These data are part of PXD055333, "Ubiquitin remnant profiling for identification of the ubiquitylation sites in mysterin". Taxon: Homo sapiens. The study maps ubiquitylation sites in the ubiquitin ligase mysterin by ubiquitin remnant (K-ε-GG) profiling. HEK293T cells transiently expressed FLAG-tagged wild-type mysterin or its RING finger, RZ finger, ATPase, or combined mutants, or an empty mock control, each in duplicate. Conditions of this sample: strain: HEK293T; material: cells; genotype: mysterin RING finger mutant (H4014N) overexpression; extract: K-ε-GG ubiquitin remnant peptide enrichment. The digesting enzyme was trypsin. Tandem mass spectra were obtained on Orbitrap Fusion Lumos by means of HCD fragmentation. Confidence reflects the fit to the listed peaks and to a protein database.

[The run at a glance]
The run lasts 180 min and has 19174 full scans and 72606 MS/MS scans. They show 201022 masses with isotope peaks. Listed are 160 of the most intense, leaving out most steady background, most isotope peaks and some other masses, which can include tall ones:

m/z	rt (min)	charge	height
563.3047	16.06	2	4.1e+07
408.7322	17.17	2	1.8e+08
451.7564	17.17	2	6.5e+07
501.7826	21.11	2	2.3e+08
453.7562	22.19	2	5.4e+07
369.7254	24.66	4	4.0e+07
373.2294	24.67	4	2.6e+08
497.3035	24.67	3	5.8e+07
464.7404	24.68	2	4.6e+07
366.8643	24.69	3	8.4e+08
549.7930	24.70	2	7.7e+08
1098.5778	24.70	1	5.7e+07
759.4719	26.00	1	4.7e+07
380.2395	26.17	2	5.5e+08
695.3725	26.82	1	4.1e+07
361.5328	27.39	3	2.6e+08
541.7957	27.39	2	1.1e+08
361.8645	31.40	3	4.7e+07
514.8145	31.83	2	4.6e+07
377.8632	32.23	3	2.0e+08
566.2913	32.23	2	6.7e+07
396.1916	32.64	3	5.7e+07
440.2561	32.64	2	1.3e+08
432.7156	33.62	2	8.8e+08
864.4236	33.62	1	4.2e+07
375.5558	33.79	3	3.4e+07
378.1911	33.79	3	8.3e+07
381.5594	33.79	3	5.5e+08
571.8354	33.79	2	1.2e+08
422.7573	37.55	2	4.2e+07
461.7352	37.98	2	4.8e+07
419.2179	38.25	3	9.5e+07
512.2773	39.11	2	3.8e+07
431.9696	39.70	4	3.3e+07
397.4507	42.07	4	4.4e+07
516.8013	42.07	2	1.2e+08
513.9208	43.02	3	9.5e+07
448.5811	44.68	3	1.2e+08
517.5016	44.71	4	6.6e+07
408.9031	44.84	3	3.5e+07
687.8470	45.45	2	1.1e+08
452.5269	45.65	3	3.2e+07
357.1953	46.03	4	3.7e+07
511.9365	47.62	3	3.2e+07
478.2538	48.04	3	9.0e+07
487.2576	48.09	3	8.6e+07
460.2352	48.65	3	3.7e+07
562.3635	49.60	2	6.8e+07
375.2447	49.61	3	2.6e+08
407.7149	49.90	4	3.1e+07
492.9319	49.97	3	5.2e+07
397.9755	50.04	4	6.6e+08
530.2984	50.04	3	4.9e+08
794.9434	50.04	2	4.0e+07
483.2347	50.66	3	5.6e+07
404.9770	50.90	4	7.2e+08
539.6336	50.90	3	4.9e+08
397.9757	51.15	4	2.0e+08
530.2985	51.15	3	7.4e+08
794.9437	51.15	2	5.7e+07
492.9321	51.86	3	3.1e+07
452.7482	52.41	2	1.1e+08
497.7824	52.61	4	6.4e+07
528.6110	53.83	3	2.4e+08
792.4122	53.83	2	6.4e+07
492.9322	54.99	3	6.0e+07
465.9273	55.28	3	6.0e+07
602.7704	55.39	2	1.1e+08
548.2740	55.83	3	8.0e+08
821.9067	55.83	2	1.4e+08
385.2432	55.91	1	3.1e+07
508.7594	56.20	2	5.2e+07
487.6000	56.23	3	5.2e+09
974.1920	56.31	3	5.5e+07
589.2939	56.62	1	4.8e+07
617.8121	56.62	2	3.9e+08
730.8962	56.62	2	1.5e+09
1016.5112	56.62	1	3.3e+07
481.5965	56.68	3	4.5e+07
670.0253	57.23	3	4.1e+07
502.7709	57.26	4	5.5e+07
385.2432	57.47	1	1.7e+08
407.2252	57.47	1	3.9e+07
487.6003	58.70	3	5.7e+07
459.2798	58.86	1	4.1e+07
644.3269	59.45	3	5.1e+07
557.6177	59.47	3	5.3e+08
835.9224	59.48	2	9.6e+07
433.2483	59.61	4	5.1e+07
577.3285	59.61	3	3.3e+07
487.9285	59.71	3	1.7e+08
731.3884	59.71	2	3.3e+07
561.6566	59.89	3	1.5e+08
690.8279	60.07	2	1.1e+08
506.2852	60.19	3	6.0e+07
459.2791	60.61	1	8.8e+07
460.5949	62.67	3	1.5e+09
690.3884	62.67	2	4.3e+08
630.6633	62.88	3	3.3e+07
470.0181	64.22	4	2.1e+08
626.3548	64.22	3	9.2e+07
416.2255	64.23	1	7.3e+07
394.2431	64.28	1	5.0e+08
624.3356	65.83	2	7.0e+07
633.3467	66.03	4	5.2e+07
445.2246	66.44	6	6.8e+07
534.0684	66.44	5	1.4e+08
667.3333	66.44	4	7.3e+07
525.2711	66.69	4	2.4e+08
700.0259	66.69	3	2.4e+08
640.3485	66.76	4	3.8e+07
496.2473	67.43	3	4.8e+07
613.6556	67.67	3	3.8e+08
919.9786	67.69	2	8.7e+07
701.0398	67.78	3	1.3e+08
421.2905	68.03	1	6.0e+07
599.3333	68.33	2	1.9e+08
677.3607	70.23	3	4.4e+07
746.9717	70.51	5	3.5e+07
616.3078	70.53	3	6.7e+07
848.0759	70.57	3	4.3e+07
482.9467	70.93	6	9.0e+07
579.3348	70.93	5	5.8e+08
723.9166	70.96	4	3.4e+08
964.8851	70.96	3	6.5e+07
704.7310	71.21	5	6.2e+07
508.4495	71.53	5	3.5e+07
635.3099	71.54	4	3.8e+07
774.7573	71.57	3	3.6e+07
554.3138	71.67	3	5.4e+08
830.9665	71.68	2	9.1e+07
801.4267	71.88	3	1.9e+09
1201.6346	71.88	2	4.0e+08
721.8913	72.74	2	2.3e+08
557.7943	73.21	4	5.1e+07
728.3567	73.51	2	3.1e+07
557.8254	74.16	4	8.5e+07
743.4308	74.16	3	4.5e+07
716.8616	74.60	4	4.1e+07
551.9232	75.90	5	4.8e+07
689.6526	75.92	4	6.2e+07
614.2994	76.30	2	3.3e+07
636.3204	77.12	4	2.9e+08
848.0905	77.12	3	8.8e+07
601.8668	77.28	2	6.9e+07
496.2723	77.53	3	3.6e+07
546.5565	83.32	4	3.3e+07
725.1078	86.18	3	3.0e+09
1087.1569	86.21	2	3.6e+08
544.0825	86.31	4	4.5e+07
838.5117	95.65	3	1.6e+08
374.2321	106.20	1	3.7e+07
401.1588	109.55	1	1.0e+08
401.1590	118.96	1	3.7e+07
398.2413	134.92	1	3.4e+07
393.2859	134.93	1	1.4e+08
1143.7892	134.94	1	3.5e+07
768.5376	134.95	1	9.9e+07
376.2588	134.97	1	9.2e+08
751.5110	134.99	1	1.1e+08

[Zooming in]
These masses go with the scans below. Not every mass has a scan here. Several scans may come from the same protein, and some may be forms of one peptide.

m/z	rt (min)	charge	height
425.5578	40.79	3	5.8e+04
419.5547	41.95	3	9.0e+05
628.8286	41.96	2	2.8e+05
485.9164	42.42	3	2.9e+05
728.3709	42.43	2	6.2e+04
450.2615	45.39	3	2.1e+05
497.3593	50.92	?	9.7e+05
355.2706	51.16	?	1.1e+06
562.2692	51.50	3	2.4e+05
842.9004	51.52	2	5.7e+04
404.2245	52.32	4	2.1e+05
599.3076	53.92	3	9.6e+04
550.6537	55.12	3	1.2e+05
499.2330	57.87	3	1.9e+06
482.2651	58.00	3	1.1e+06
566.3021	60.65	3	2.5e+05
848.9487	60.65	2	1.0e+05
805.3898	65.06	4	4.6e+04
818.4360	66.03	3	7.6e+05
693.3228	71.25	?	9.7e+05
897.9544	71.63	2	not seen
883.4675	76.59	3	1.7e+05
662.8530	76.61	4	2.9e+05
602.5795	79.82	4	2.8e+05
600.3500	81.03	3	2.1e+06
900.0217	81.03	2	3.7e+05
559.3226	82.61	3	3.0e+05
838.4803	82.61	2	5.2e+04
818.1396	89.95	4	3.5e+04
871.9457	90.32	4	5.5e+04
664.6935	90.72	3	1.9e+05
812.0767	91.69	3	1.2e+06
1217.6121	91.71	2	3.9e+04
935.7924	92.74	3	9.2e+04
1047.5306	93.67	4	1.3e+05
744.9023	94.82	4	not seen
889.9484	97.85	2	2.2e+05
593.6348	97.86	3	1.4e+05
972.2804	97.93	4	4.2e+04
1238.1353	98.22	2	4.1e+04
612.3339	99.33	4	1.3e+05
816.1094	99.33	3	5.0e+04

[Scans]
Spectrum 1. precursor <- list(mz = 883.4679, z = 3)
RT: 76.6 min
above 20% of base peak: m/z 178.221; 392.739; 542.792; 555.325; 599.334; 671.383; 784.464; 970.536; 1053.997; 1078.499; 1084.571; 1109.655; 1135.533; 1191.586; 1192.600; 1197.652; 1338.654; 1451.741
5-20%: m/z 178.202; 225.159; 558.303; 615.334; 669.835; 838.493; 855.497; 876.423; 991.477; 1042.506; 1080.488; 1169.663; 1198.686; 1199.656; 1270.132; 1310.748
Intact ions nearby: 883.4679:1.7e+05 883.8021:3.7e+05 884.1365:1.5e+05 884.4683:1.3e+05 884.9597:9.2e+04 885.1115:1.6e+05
Fragment assignments:
* 392.739 = b7++
* 542.792 = b10++
* 558.303 = b5+
* 599.334 = b11++
* 669.835 = y10++
* 671.383 = b6+
* 784.464 = b7+
* 838.493 = b8-NH3+
* 855.497 = b8+
* 970.536 = b9+
* 991.477 = y7+
* 1078.499 = y8+
* 1084.571 = b10+
* 1169.663 = a11+
* 1191.586 = y9+
* 1192.600 = y9+ isotope
* 1197.652 = b11+
* 1310.748 = b12+
* 1338.654 = y10+
* 1451.741 = y11+
Best hit: RQATTIIADNIIFLSDQTKEK[GG]E
Probability correct: 70%
Lower-ranked matches: RQATTIIADNIIFLSDQTK[GG]EKE 30%
The doubt is over which residue is modified.

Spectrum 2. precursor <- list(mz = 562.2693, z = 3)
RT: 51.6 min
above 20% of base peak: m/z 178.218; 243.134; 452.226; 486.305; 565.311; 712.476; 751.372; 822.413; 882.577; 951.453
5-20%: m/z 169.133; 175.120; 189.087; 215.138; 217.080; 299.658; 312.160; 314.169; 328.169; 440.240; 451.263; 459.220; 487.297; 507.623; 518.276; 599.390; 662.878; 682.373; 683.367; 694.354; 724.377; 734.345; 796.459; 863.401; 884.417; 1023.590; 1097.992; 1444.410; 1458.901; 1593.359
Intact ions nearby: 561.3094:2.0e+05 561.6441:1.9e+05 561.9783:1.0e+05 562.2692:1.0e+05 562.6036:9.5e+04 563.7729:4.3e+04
Fragment assignments:
* 175.120 = y1+
* 189.087 = a2+
* 217.080 = b2+
* 452.226 = y3+
* 459.220 = b3+
* 518.276 = K[GG]FQ internal
* 565.311 = y4+
* 694.354 = y5+
* 734.345 = b5+
* 751.372 = y6+
* 822.413 = y7+
* 951.453 = y8+
Best hit: SEK[GG]FQEAGELYNR
Probability correct: 99%

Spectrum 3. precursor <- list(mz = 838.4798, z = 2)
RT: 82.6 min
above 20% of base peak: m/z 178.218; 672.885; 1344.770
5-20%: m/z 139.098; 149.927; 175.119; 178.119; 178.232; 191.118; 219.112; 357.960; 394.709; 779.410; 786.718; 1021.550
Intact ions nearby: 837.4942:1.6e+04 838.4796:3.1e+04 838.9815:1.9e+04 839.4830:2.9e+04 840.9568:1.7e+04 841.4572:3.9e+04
Fragment assignments:
* 175.119 = y1+
* 191.118 = a2+
* 219.112 = b2+
* 672.885 = y10++
* 779.410 = y6+
* 1021.550 = y7+
* 1344.770 = y10+
Best hit: AFLPLLK[GG]AQEYIR
Probability correct: 90%

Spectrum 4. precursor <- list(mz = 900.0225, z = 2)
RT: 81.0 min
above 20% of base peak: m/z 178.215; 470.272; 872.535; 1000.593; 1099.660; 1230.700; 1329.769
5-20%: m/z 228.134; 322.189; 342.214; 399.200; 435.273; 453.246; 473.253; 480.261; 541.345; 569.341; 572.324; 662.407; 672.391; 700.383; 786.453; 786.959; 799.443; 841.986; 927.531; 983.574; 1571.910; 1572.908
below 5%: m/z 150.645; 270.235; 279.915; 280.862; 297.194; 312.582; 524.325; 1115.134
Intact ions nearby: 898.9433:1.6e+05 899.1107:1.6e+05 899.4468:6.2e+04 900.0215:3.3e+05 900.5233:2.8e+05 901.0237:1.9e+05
Fragment assignments:
* 228.134 = b2+
* 322.189 = y2+
* 342.214 = K[GG]V internal
* 435.273 = y3+
* 453.246 = b3-NH3+
* 470.272 = b3+
* 473.253 = K[GG]VM internal
* 541.345 = a4+
* 569.341 = b4+
* 572.324 = K[GG]VMV internal
* 700.383 = b5+
* 786.453 = y12++
* 786.959 = y12++ isotope
* 799.443 = b6+
* 872.535 = y7+
* 983.574 = y8-NH3+
* 1000.593 = y8+
* 1099.660 = y9+
* 1230.700 = y10+
* 1329.769 = y11+
* 1571.910 = y12+
* 1572.908 = y12+ isotope
Best hit: VQK[GG]VMVQPINLIFR
Probability correct: 99%

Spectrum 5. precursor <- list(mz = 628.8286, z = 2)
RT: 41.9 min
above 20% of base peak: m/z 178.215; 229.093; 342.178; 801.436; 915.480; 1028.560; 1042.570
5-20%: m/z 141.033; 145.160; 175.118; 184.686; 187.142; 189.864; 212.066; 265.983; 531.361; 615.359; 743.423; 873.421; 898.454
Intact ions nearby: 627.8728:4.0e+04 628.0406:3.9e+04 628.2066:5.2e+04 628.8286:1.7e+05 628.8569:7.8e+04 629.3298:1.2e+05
Fragment assignments:
* 175.118 = y1+
* 212.066 = b2-NH3+
* 229.093 = b2+
* 342.178 = b3+
* 801.436 = y5+
* 898.454 = y6-NH3+
* 915.480 = y6+
* 1028.560 = y7+
Best hit: NNLNPTWK[GG]R
Probability correct: 99%

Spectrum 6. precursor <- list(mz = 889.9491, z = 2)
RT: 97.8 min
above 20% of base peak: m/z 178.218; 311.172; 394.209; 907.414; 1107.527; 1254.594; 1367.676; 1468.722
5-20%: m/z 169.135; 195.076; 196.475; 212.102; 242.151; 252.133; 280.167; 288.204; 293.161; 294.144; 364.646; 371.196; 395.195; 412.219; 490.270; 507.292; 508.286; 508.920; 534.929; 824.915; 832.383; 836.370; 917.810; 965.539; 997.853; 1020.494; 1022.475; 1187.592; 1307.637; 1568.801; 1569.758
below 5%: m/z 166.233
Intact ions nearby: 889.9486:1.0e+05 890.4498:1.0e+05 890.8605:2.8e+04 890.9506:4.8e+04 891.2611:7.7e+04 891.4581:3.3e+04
Fragment assignments:
* 195.076 = b2-NH3+
* 212.102 = b2+
* 293.161 = b3-H2O+
* 294.144 = b3-NH3+
* 311.172 = b3+
* 394.209 = b4-H2O+
* 395.195 = b4-NH3+
* 412.219 = b4+
* 507.292 = b5-H2O+
* 836.370 = y6+
* 907.414 = y7+
* 1020.494 = y8+
* 1107.527 = y9+
* 1254.594 = y10+
* 1367.676 = y11+
* 1468.722 = y12+
Best hit: NPVTIFSLATNEMWR
Probability correct: 99%

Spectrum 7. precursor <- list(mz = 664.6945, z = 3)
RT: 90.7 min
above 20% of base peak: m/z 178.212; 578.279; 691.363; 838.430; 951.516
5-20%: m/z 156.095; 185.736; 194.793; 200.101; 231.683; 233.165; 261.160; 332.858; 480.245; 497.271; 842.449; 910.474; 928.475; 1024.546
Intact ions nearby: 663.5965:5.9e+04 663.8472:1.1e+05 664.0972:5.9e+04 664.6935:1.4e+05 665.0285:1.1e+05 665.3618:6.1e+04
Fragment assignments:
* 200.101 = b2+
* 233.165 = IF-CO internal
* 261.160 = IF internal
* 497.271 = b5-H2O+
* 578.279 = y5+
* 691.363 = y6+
* 838.430 = y7+
* 928.475 = b9+
* 951.516 = y8+
Best hit: QATTIIADNIIFLSDQTK
Probability correct: 90%

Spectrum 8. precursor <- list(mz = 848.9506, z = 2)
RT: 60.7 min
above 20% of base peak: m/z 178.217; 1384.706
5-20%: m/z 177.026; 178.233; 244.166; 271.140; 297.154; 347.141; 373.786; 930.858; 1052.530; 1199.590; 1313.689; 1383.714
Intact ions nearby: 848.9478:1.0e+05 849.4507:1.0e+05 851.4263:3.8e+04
Fragment assignments:
* 244.166 = y2+
* 297.154 = b2-NH3+
* 1052.530 = y9+
* 1199.590 = y10+
* 1383.714 = y12+
* 1384.706 = y12+ isotope
Best hit: AK[GG]AIFENTLSTYPK
Probability correct: 90%

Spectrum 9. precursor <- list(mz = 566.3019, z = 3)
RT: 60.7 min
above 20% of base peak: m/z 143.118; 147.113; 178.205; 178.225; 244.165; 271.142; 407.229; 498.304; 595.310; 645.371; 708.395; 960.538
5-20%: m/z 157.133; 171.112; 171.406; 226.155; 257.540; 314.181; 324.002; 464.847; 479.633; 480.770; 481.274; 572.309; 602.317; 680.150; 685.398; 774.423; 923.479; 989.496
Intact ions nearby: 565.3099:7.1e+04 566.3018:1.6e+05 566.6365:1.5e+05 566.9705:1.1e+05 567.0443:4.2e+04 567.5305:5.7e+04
Fragment assignments:
* 147.113 = y1+
* 226.155 = y2-H2O+
* 244.165 = y2+
* 314.181 = b2+
* 407.229 = y3+
* 481.274 = b4-NH3+
* 498.304 = b4+
* 595.310 = y5+
* 645.371 = b5+
* 708.395 = y6+
* 774.423 = b6+
* 923.479 = y8+
* 989.496 = b8+
Best hit: AK[GG]AIFENTLSTYPK
Probability correct: 99%

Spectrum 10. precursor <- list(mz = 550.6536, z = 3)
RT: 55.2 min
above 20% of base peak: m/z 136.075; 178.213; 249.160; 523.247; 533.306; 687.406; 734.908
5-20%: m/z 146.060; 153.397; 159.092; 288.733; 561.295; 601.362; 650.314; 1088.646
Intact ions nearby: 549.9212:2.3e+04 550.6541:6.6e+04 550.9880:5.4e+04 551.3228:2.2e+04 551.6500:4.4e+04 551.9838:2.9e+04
Fragment assignments:
* 136.075 = imm(Y)
* 249.160 = a2+
* 601.362 = y9++
* 687.406 = y11++
* 1088.646 = y8+
Best hit: YIATITDKELLK[GG]K
Probability correct: 50%
Lower-ranked matches: YIATITDK[GG]ELLKK 30%; YIATITDKELLKK[GG] 10%
The doubt is over which residue is modified.

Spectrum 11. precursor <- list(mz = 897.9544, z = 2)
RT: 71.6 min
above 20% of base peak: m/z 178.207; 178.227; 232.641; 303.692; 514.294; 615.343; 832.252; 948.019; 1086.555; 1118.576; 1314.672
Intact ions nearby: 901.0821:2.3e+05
Fragment assignments:
* 514.294 = y4+
* 615.343 = y5+
* 1086.555 = y8+
* 1314.672 = y10+
Best hit: FGIYDIDNK[GG]TPELR
Probability correct: 90%

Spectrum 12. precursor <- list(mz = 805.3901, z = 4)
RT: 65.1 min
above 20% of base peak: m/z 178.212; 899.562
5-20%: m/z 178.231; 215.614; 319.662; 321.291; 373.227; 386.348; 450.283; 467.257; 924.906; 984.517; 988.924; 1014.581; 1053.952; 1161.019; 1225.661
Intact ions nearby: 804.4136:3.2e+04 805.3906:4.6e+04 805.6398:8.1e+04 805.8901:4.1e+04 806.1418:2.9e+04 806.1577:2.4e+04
Fragment assignments:
* 450.283 = y9++
* 899.562 = y9+
* 988.924 = b16++
* 1014.581 = y10+
* 1225.661 = y12-NH3+
Best hit: TMRPTQK[GG]DSETVDEDEEVDPALTVGTIK
Probability correct: 60%

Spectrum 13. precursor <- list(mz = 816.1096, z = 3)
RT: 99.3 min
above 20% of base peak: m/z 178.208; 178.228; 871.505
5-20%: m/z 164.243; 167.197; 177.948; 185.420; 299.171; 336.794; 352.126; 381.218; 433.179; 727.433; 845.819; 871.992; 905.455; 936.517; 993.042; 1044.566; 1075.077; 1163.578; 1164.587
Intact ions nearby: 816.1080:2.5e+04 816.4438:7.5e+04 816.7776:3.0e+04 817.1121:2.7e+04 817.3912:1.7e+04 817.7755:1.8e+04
Fragment assignments:
* 299.171 = b3+
* 381.218 = y3+
* 871.505 = y14++
* 993.042 = y16++
Best hit: AVQYNEPLK[GG]VFLHLADIYAK
Probability correct: 45%
Lower-ranked matches: AVQYNEPLKVFLHLADIYAK[GG] 15%
The doubt is over which residue is modified.

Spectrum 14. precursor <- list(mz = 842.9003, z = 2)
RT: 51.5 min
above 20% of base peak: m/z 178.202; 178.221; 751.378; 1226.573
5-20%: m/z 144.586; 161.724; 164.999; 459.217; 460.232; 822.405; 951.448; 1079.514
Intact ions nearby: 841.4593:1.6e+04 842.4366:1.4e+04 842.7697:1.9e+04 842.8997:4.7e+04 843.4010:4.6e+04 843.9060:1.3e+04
Same neutral mass as scan 2, in a different charge state and at about the same time. Recurring here: that scan's b3+, y7+ and y8+.
Fragment assignments:
* 459.217 = b3+
* 822.405 = y7+
* 951.448 = y8+
* 1079.514 = y9+
* 1226.573 = y10+
Best hit: SEK[GG]FQEAGELYNR
Probability correct: 90%

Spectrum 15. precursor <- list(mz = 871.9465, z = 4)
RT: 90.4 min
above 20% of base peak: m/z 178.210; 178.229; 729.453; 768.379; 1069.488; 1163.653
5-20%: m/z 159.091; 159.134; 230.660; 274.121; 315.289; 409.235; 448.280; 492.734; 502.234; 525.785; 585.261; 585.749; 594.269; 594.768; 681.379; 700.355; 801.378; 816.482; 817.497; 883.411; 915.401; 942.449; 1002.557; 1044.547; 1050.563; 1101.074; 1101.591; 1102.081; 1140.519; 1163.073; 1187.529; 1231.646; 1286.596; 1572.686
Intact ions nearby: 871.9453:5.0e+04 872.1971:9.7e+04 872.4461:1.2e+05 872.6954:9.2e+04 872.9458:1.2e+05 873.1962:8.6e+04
Fragment assignments: none
Best hit: no peptide assigned

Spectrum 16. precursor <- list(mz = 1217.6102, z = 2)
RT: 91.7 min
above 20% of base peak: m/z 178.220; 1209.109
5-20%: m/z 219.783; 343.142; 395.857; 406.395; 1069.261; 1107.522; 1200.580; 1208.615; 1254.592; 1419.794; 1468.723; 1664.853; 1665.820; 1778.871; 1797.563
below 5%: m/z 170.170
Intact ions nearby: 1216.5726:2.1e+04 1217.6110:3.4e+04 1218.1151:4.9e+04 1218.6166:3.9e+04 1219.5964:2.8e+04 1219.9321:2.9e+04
Relative to scan 6, the neutral mass is about 655.32 Da heavier. Shared peaks include scan 6's y9+, y10+ and y12+.
Fragment assignments:
* 1107.522 = y9+
* 1208.615 = prec-H2O++
* 1254.592 = y10+
* 1468.723 = y12+
* 1664.853 = y14+
* 1778.871 = y15+
Best hit: QVEGK[GG]NPVTIFSLATNEMWR
Probability correct: 90%

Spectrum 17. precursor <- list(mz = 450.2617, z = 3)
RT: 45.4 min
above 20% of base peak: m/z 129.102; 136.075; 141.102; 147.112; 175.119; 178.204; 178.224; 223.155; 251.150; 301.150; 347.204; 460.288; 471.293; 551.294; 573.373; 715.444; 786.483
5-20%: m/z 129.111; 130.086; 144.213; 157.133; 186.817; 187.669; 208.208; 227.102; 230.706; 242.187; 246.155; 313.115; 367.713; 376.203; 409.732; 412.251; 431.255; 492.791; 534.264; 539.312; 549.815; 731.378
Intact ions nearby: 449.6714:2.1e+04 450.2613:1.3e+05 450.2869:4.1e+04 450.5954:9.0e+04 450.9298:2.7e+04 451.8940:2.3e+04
Fragment assignments:
* 175.119 = y1+
* 223.155 = a2+
* 227.102 = PE internal
* 246.155 = y2+
* 251.150 = b2+
* 347.204 = y3+
* 460.288 = y4+
* 492.791 = b8-H2O++
* 534.264 = b5+
* 549.815 = y9++
* 573.373 = y5+
Best hit: HLPEGK[GG]LLTAR
Probability correct: 99%

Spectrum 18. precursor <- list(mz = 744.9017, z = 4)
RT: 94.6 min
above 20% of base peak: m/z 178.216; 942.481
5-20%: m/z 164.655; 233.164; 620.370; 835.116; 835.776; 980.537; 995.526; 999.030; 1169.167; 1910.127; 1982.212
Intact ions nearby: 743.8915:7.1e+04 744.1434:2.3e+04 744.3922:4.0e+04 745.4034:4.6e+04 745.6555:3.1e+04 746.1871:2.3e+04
Fragment assignments:
* 233.164 = a2+
* 835.116 = y21+++
* 942.481 = y15++
* 980.537 = b9+
* 995.526 = y8+
* 999.030 = y16++
Best hit: FINVPPQIALPMYQQLQK[GG]ELAGAHR
Probability correct: 60%

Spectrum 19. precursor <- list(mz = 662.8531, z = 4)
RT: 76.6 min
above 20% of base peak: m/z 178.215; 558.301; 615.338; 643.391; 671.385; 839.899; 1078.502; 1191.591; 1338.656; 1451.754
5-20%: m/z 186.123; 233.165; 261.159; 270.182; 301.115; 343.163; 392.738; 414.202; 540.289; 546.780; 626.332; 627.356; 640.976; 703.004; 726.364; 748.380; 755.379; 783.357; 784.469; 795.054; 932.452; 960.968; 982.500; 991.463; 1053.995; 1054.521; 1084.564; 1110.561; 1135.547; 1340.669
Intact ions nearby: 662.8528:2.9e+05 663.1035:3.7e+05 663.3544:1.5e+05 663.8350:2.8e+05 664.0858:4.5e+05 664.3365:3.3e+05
Fragment assignments:
* 233.165 = IF-CO internal
* 261.159 = IF internal
* 301.115 = ADN internal
* 343.163 = DNI internal
* 392.738 = b7++
* 414.202 = IADN internal
* 540.289 = b5-H2O+
* 558.301 = b5+
* 643.391 = a6+
* 671.385 = b6+
* 726.364 = y11++
* 748.380 = y5+
* 784.469 = b7+
* 991.463 = y7+
* 1078.502 = y8+
* 1084.564 = b10+
* 1191.591 = y9+
* 1338.656 = y10+
* 1451.754 = y11+
Best hit: RQATTIIADNIIFLSDQTKEK[GG]E
Probability correct: 70%
Lower-ranked matches: RQATTIIADNIIFLSDQTK[GG]EKE 20%
The doubt is over which residue is modified.

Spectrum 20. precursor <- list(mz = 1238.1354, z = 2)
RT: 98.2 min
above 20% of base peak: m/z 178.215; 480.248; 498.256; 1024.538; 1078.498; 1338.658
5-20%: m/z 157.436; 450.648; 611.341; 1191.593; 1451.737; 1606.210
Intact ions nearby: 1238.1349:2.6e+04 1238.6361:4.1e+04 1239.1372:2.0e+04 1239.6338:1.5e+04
Fragment assignments:
* 480.248 = b5-H2O+
* 498.256 = b5+
* 611.341 = b6+
* 1024.538 = b10+
* 1078.498 = y8+
* 1191.593 = y9+
* 1338.658 = y10+
* 1451.737 = y11+
Best hit: [Gln->pyro-Glu]-QATTIIADNIIFLSDQTKEK[GG]E
Probability correct: 50%
Lower-ranked matches: [Gln->pyro-Glu]-QATTIIADNIIFLSDQTK[GG]EKE 40%
The doubt is over which residue is modified.

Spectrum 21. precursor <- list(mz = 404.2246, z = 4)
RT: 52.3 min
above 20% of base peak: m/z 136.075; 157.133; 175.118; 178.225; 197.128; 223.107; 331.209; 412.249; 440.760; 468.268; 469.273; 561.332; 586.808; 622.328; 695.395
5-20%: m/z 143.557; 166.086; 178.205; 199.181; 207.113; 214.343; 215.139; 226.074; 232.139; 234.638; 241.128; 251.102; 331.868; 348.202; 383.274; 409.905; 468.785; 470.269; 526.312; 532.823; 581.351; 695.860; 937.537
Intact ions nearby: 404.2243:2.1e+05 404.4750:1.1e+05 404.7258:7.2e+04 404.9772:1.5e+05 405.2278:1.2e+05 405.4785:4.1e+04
Fragment assignments:
* 136.075 = imm(Y)
* 175.118 = y1+
* 215.139 = a2+
* 223.107 = SY-CO internal
* 234.638 = y4++
* 251.102 = SY internal
* 331.209 = y3+
* 348.202 = y6++
* 468.268 = y4+
* 469.273 = y7++
* 470.269 = IK[GG]N internal
* 561.332 = y9++
* 581.351 = y5+
* 695.395 = y6+
* 937.537 = y7+
Best hit: EISYAIK[GG]NIHGVR
Probability correct: 99%

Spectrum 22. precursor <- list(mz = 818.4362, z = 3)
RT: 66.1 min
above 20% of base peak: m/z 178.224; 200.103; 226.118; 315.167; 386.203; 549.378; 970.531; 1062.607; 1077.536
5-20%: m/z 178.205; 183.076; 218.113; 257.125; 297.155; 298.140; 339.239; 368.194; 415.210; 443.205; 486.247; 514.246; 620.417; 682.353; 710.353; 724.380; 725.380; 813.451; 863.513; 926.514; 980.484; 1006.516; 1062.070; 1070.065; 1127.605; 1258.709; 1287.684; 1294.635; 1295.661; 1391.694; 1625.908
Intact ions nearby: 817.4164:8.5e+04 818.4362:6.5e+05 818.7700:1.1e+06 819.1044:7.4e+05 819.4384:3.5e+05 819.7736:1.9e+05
Fragment assignments:
* 183.076 = b2-NH3+
* 200.103 = b2+
* 218.113 = y2+
* 226.118 = PQ internal
* 257.125 = b3+
* 297.155 = y3-H2O+
* 298.140 = y3-NH3+
* 315.167 = y3+
* 339.239 = PLK internal
* 368.194 = y4-H2O+
* 386.203 = y4+
* 415.210 = a4+
* 443.205 = b4+
* 486.247 = a5+
* 514.246 = b5+
* 549.378 = PLKPL internal
* 682.353 = y7+
* 724.380 = b7+
* 970.531 = b18++
* 1062.607 = b10+
* 1070.065 = b20++
* 1127.605 = y21++
* 1294.635 = y12+
* 1391.694 = y13+
Best hit: AQGWAPLKPLPPSAK[GG]DPAQAPQA
Probability correct: 99%

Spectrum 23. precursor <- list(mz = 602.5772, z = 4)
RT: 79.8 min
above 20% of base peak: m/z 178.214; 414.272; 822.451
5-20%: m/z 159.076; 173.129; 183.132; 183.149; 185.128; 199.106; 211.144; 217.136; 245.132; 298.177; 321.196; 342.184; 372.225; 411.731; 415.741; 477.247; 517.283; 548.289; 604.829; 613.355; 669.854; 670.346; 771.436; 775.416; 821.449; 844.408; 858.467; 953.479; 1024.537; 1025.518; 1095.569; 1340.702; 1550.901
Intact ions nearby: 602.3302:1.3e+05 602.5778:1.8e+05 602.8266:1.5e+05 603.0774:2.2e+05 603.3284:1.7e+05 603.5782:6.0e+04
Fragment assignments:
* 159.076 = b2+
* 183.149 = PL-CO internal
* 185.128 = LA internal
* 211.144 = PL internal
* 217.136 = LM-CO internal
* 245.132 = LM internal
* 298.177 = ISP internal
* 342.184 = y10+++
* 411.731 = y8++
* 414.272 = y4+
* 477.247 = y9++
* 517.283 = y15+++
* 548.289 = y11++
* 604.829 = y12++
* 670.346 = y13++
* 771.436 = b7+
* 775.416 = y15++
* 822.451 = y8+
* 858.467 = b8+
* 953.479 = y9+
* 1024.537 = y10+
* 1095.569 = y11+
Best hit: TGSK[GG]LGISPLMLAAMN[Deamidated]GHVPAVK
Probability correct: 85%

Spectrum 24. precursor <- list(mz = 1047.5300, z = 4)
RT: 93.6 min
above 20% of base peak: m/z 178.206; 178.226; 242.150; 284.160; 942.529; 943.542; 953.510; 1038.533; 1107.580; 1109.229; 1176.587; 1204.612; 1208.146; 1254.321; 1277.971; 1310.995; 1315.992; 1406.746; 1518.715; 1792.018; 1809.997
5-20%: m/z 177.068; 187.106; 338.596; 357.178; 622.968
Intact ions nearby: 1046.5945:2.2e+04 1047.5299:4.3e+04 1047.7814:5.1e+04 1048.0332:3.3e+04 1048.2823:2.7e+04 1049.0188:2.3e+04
Fragment assignments:
* 242.150 = b2+
* 357.178 = b3+
* 1038.533 = y20++
* 1107.580 = y10+
* 1204.612 = y34+++
* 1406.746 = y12+
Best hit: LQDAFSSIGQSC[Carbamidomethyl]HLDLPQIAVVGGQSAGK[GG]SSVLENFVGR with an M+1 precursor
Probability correct: 55%

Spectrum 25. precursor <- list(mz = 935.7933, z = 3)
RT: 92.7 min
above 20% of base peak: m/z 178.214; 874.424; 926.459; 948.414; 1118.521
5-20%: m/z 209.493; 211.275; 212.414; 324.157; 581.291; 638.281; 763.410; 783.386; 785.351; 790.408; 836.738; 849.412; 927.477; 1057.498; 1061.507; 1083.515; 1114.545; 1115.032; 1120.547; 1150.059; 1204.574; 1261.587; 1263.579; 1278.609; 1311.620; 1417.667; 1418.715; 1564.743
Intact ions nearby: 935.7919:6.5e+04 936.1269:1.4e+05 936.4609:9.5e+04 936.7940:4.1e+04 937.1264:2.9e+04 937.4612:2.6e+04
Fragment assignments:
* 324.157 = PPE internal
* 638.281 = y6+
* 785.351 = y7+
* 874.424 = y23+++
* 948.414 = y8+
* 1061.507 = y9+
* 1118.521 = y10+
* 1417.667 = y12+
* 1564.743 = y13+
Best hit: IAPPEAPITGYMFGK[GG]GIYFADMSSK
Probability correct: 90%

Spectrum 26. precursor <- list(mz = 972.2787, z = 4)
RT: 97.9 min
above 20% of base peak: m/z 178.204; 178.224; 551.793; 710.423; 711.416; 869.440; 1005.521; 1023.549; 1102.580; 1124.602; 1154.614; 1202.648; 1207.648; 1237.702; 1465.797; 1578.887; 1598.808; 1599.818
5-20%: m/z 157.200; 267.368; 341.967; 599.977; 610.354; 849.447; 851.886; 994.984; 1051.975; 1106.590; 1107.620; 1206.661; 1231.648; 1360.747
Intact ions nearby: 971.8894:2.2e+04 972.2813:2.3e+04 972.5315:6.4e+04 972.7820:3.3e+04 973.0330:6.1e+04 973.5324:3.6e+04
Fragment assignments:
* 551.793 = y9++
* 610.354 = b11-H2O++
* 710.423 = PGITK[GG]V internal
* 849.447 = y15++
* 1005.521 = y8+
* 1023.549 = b9+
* 1102.580 = y9+
* 1106.590 = b10-H2O+
* 1124.602 = b10+
* 1154.614 = y20++
* 1202.648 = y21-NH3++
* 1237.702 = b11+
* 1465.797 = b13+
* 1578.887 = b14+
* 1598.808 = y14+
* 1599.818 = y14+ isotope
Best hit: VYSPHVLNLTLIDLPGITK[GG]VPVGDQPPDIEYQIK
Probability correct: 90%

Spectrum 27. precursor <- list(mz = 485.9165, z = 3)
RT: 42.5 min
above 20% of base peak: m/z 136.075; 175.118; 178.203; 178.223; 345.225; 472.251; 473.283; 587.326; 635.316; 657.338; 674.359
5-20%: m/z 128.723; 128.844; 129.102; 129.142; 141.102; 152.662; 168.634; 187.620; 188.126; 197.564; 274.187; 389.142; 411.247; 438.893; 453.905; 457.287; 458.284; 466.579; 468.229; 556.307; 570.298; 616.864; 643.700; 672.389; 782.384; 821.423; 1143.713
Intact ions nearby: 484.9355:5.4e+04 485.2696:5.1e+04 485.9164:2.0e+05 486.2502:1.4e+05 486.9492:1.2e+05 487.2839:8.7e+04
Fragment assignments:
* 136.075 = imm(Y)
* 175.118 = y1+
* 274.187 = y2+
* 345.225 = y3+
* 472.251 = b4+
* 473.283 = y4+
* 570.298 = y5-NH3+
* 587.326 = y5+
* 635.316 = b5+
* 657.338 = y6-NH3+
* 674.359 = y6+
* 782.384 = b6+
* 821.423 = y7+
Best hit: K[GG]AGTYFSNQAVR
Probability correct: 99%

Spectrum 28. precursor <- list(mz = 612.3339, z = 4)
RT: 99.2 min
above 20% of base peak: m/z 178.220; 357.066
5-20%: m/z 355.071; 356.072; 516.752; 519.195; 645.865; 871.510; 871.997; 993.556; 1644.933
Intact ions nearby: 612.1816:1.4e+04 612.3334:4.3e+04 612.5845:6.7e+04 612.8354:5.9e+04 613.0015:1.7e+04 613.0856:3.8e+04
Fragment assignments:
* 871.510 = y14++
* 1644.933 = y13+
Best hit: AVQYNEPLK[GG]VFLHLADIYAK
Probability correct: 45%
Lower-ranked matches: AVQYNEPLKVFLHLADIYAK[GG] 15%
The doubt is over which residue is modified.

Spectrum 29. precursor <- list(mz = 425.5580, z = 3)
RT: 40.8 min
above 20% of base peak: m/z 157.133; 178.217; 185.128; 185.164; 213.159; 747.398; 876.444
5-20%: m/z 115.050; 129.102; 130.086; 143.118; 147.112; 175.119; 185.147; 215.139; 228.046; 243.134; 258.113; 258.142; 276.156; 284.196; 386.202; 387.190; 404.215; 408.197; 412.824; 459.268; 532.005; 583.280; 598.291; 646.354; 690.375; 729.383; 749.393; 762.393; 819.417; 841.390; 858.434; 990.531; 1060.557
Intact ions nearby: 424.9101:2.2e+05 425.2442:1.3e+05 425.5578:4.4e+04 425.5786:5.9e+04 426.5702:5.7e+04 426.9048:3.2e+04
Fragment assignments: none
Best hit: unknown

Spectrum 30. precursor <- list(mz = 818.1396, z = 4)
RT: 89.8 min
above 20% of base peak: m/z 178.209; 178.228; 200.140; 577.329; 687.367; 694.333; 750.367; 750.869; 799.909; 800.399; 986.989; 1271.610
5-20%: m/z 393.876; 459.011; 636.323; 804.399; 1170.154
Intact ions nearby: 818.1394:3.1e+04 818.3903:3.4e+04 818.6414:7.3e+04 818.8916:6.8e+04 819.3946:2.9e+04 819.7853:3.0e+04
Fragment assignments:
* 577.329 = y4+
* 636.323 = y10++
* 750.367 = y12++
* 750.869 = y12++ isotope
* 799.909 = y13++
* 986.989 = y16++
* 1271.610 = y10+
Best hit: IEGC[Carbamidomethyl]IIGFDEYM[Oxidation]NLVLDDAEEIHSK[GG]TK
Probability correct: 35%
Lower-ranked matches: IEGC[Carbamidomethyl]IIGFDEYM[Oxidation]NLVLDDAEEIHSKTK[GG] 25%
The doubt is over which residue is modified.

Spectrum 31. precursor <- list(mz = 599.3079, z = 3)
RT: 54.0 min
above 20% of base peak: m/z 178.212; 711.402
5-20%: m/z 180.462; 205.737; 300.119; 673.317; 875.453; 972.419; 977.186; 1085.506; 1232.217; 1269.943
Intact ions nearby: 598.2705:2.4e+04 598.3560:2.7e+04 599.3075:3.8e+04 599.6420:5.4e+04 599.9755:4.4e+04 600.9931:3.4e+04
Fragment assignments:
* 300.119 = PSD internal
* 673.317 = b5+
* 711.402 = y7+
* 972.419 = b8+
* 1085.506 = b9+
Best hit: TK[GG]AEEPSDLIGPEAPK
Probability correct: 60%

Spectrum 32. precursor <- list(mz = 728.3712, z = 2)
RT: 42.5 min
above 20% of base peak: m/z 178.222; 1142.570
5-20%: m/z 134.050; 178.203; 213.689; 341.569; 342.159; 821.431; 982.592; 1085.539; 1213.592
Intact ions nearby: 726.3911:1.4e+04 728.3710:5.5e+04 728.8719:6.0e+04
Fragment assignments:
* 821.431 = y7+
* 1085.539 = y9+
* 1142.570 = y10+
* 1213.592 = y11+
Best hit: K[GG]AGTYFSNQAVR
Probability correct: 90%

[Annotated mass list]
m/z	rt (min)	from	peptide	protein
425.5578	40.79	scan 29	unknown	-
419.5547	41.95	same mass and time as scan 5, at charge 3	NNLNPTWK[GG]R	CPNE1
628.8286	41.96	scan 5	NNLNPTWK[GG]R	CPNE1
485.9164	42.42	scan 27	K[GG]AGTYFSNQAVR	PDCD11
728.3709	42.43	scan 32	K[GG]AGTYFSNQAVR	PDCD11
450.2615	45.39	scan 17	HLPEGK[GG]LLTAR	PDCD11
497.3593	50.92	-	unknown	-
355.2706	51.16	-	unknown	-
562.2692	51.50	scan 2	SEK[GG]FQEAGELYNR	PDCD11
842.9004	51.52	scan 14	SEK[GG]FQEAGELYNR	PDCD11
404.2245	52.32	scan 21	EISYAIK[GG]NIHGVR	DNM2
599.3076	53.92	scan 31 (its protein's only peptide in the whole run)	TK[GG]AEEPSDLIGPEAPK (uncertain)	NKAP, if the peptide is right (rests on one peptide)
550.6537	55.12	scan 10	YIATITDKELLK[GG]K (site uncertain)	ANKHD1
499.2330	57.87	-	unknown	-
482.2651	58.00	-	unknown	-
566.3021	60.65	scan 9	AK[GG]AIFENTLSTYPK	PDCD11
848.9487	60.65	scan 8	AK[GG]AIFENTLSTYPK	PDCD11
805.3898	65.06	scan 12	TMRPTQK[GG]DSETVDEDEEVDPALTVGTIK (uncertain)	PDCD11, if the peptide is right
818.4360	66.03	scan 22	AQGWAPLKPLPPSAK[GG]DPAQAPQA	CPNE1
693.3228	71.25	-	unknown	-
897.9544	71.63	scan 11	FGIYDIDNK[GG]TPELR	CPNE1
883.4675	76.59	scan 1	RQATTIIADNIIFLSDQTKEK[GG]E (site uncertain)	SSBP1
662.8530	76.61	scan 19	RQATTIIADNIIFLSDQTKEK[GG]E (site uncertain)	SSBP1
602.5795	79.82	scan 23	TGSK[GG]LGISPLMLAAMN[Deamidated]GHVPAVK	ANKHD1
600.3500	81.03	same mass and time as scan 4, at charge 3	VQK[GG]VMVQPINLIFR	SNRPE
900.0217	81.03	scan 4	VQK[GG]VMVQPINLIFR	SNRPE
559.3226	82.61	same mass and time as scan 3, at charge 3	AFLPLLK[GG]AQEYIR	PDCD11
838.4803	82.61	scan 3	AFLPLLK[GG]AQEYIR	PDCD11
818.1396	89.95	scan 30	IEGC[Carbamidomethyl]IIGFDEYM[Oxidation]NLVLDDAEEIHSK[GG]TK (only a guess)	SNRPE, if the peptide is right
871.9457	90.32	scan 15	unknown	-
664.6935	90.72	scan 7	QATTIIADNIIFLSDQTK	SSBP1
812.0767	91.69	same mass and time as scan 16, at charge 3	QVEGK[GG]NPVTIFSLATNEMWR	SSBP1
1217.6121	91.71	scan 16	QVEGK[GG]NPVTIFSLATNEMWR	SSBP1
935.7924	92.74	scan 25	IAPPEAPITGYMFGK[GG]GIYFADMSSK	PARP2
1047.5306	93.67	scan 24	LQDAFSSIGQSC[Carbamidomethyl]HLDLPQIAVVGGQSAGK[GG]SSVLENFVGR with an M+1 precursor (uncertain)	DNM2, if the peptide is right
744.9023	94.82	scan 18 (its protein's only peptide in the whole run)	FINVPPQIALPMYQQLQK[GG]ELAGAHR (uncertain)	BCCIP, if the peptide is right (rests on one peptide)
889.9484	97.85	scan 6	NPVTIFSLATNEMWR	SSBP1
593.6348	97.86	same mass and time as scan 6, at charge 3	NPVTIFSLATNEMWR	SSBP1
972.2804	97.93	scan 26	VYSPHVLNLTLIDLPGITK[GG]VPVGDQPPDIEYQIK	DNM2
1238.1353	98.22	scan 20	[Gln->pyro-Glu]-QATTIIADNIIFLSDQTKEK[GG]E (site uncertain)	SSBP1
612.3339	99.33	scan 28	AVQYNEPLK[GG]VFLHLADIYAK (only a guess)	PDCD11, if the peptide is right
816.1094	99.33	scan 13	AVQYNEPLK[GG]VFLHLADIYAK (only a guess)	PDCD11, if the peptide is right

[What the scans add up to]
- Scans 1, 6, 7, 16, 19 and 20: 5 peptides of Single-stranded DNA-binding protein, mitochondrial (SSBP1, Q04837). These scans cover residues 47-66 and 127-148 of its 148 residues.
- Scans 2, 3, 8, 9, 14, 17, 27 and 32: 5 peptides of Protein RRP5 homolog (PDCD11, Q14690). These scans cover residues 213-225, 317-328, 1370-1380, 1704-1716 and 1780-1793 of its 1871 residues. Scans 12, 13 and 28 may belong here too.
- Scans 5, 11 and 22: 3 peptides of Copine-1 (CPNE1, Q99829). These scans cover residues 76-89, 183-191 and 515-537 of its 537 residues.
- Scans 10 and 23: 2 peptides of Ankyrin repeat and KH domain-containing protein 1 (ANKHD1, Q8IWZ3). These scans cover residues 1185-1207 and 1393-1405 of its 2542 residues.
- Scans 21 and 26: 2 peptides of Dynamin-2 (DNM2, P50570). These scans cover residues 124-157 and 387-399 of its 870 residues. Scan 24 may belong here too.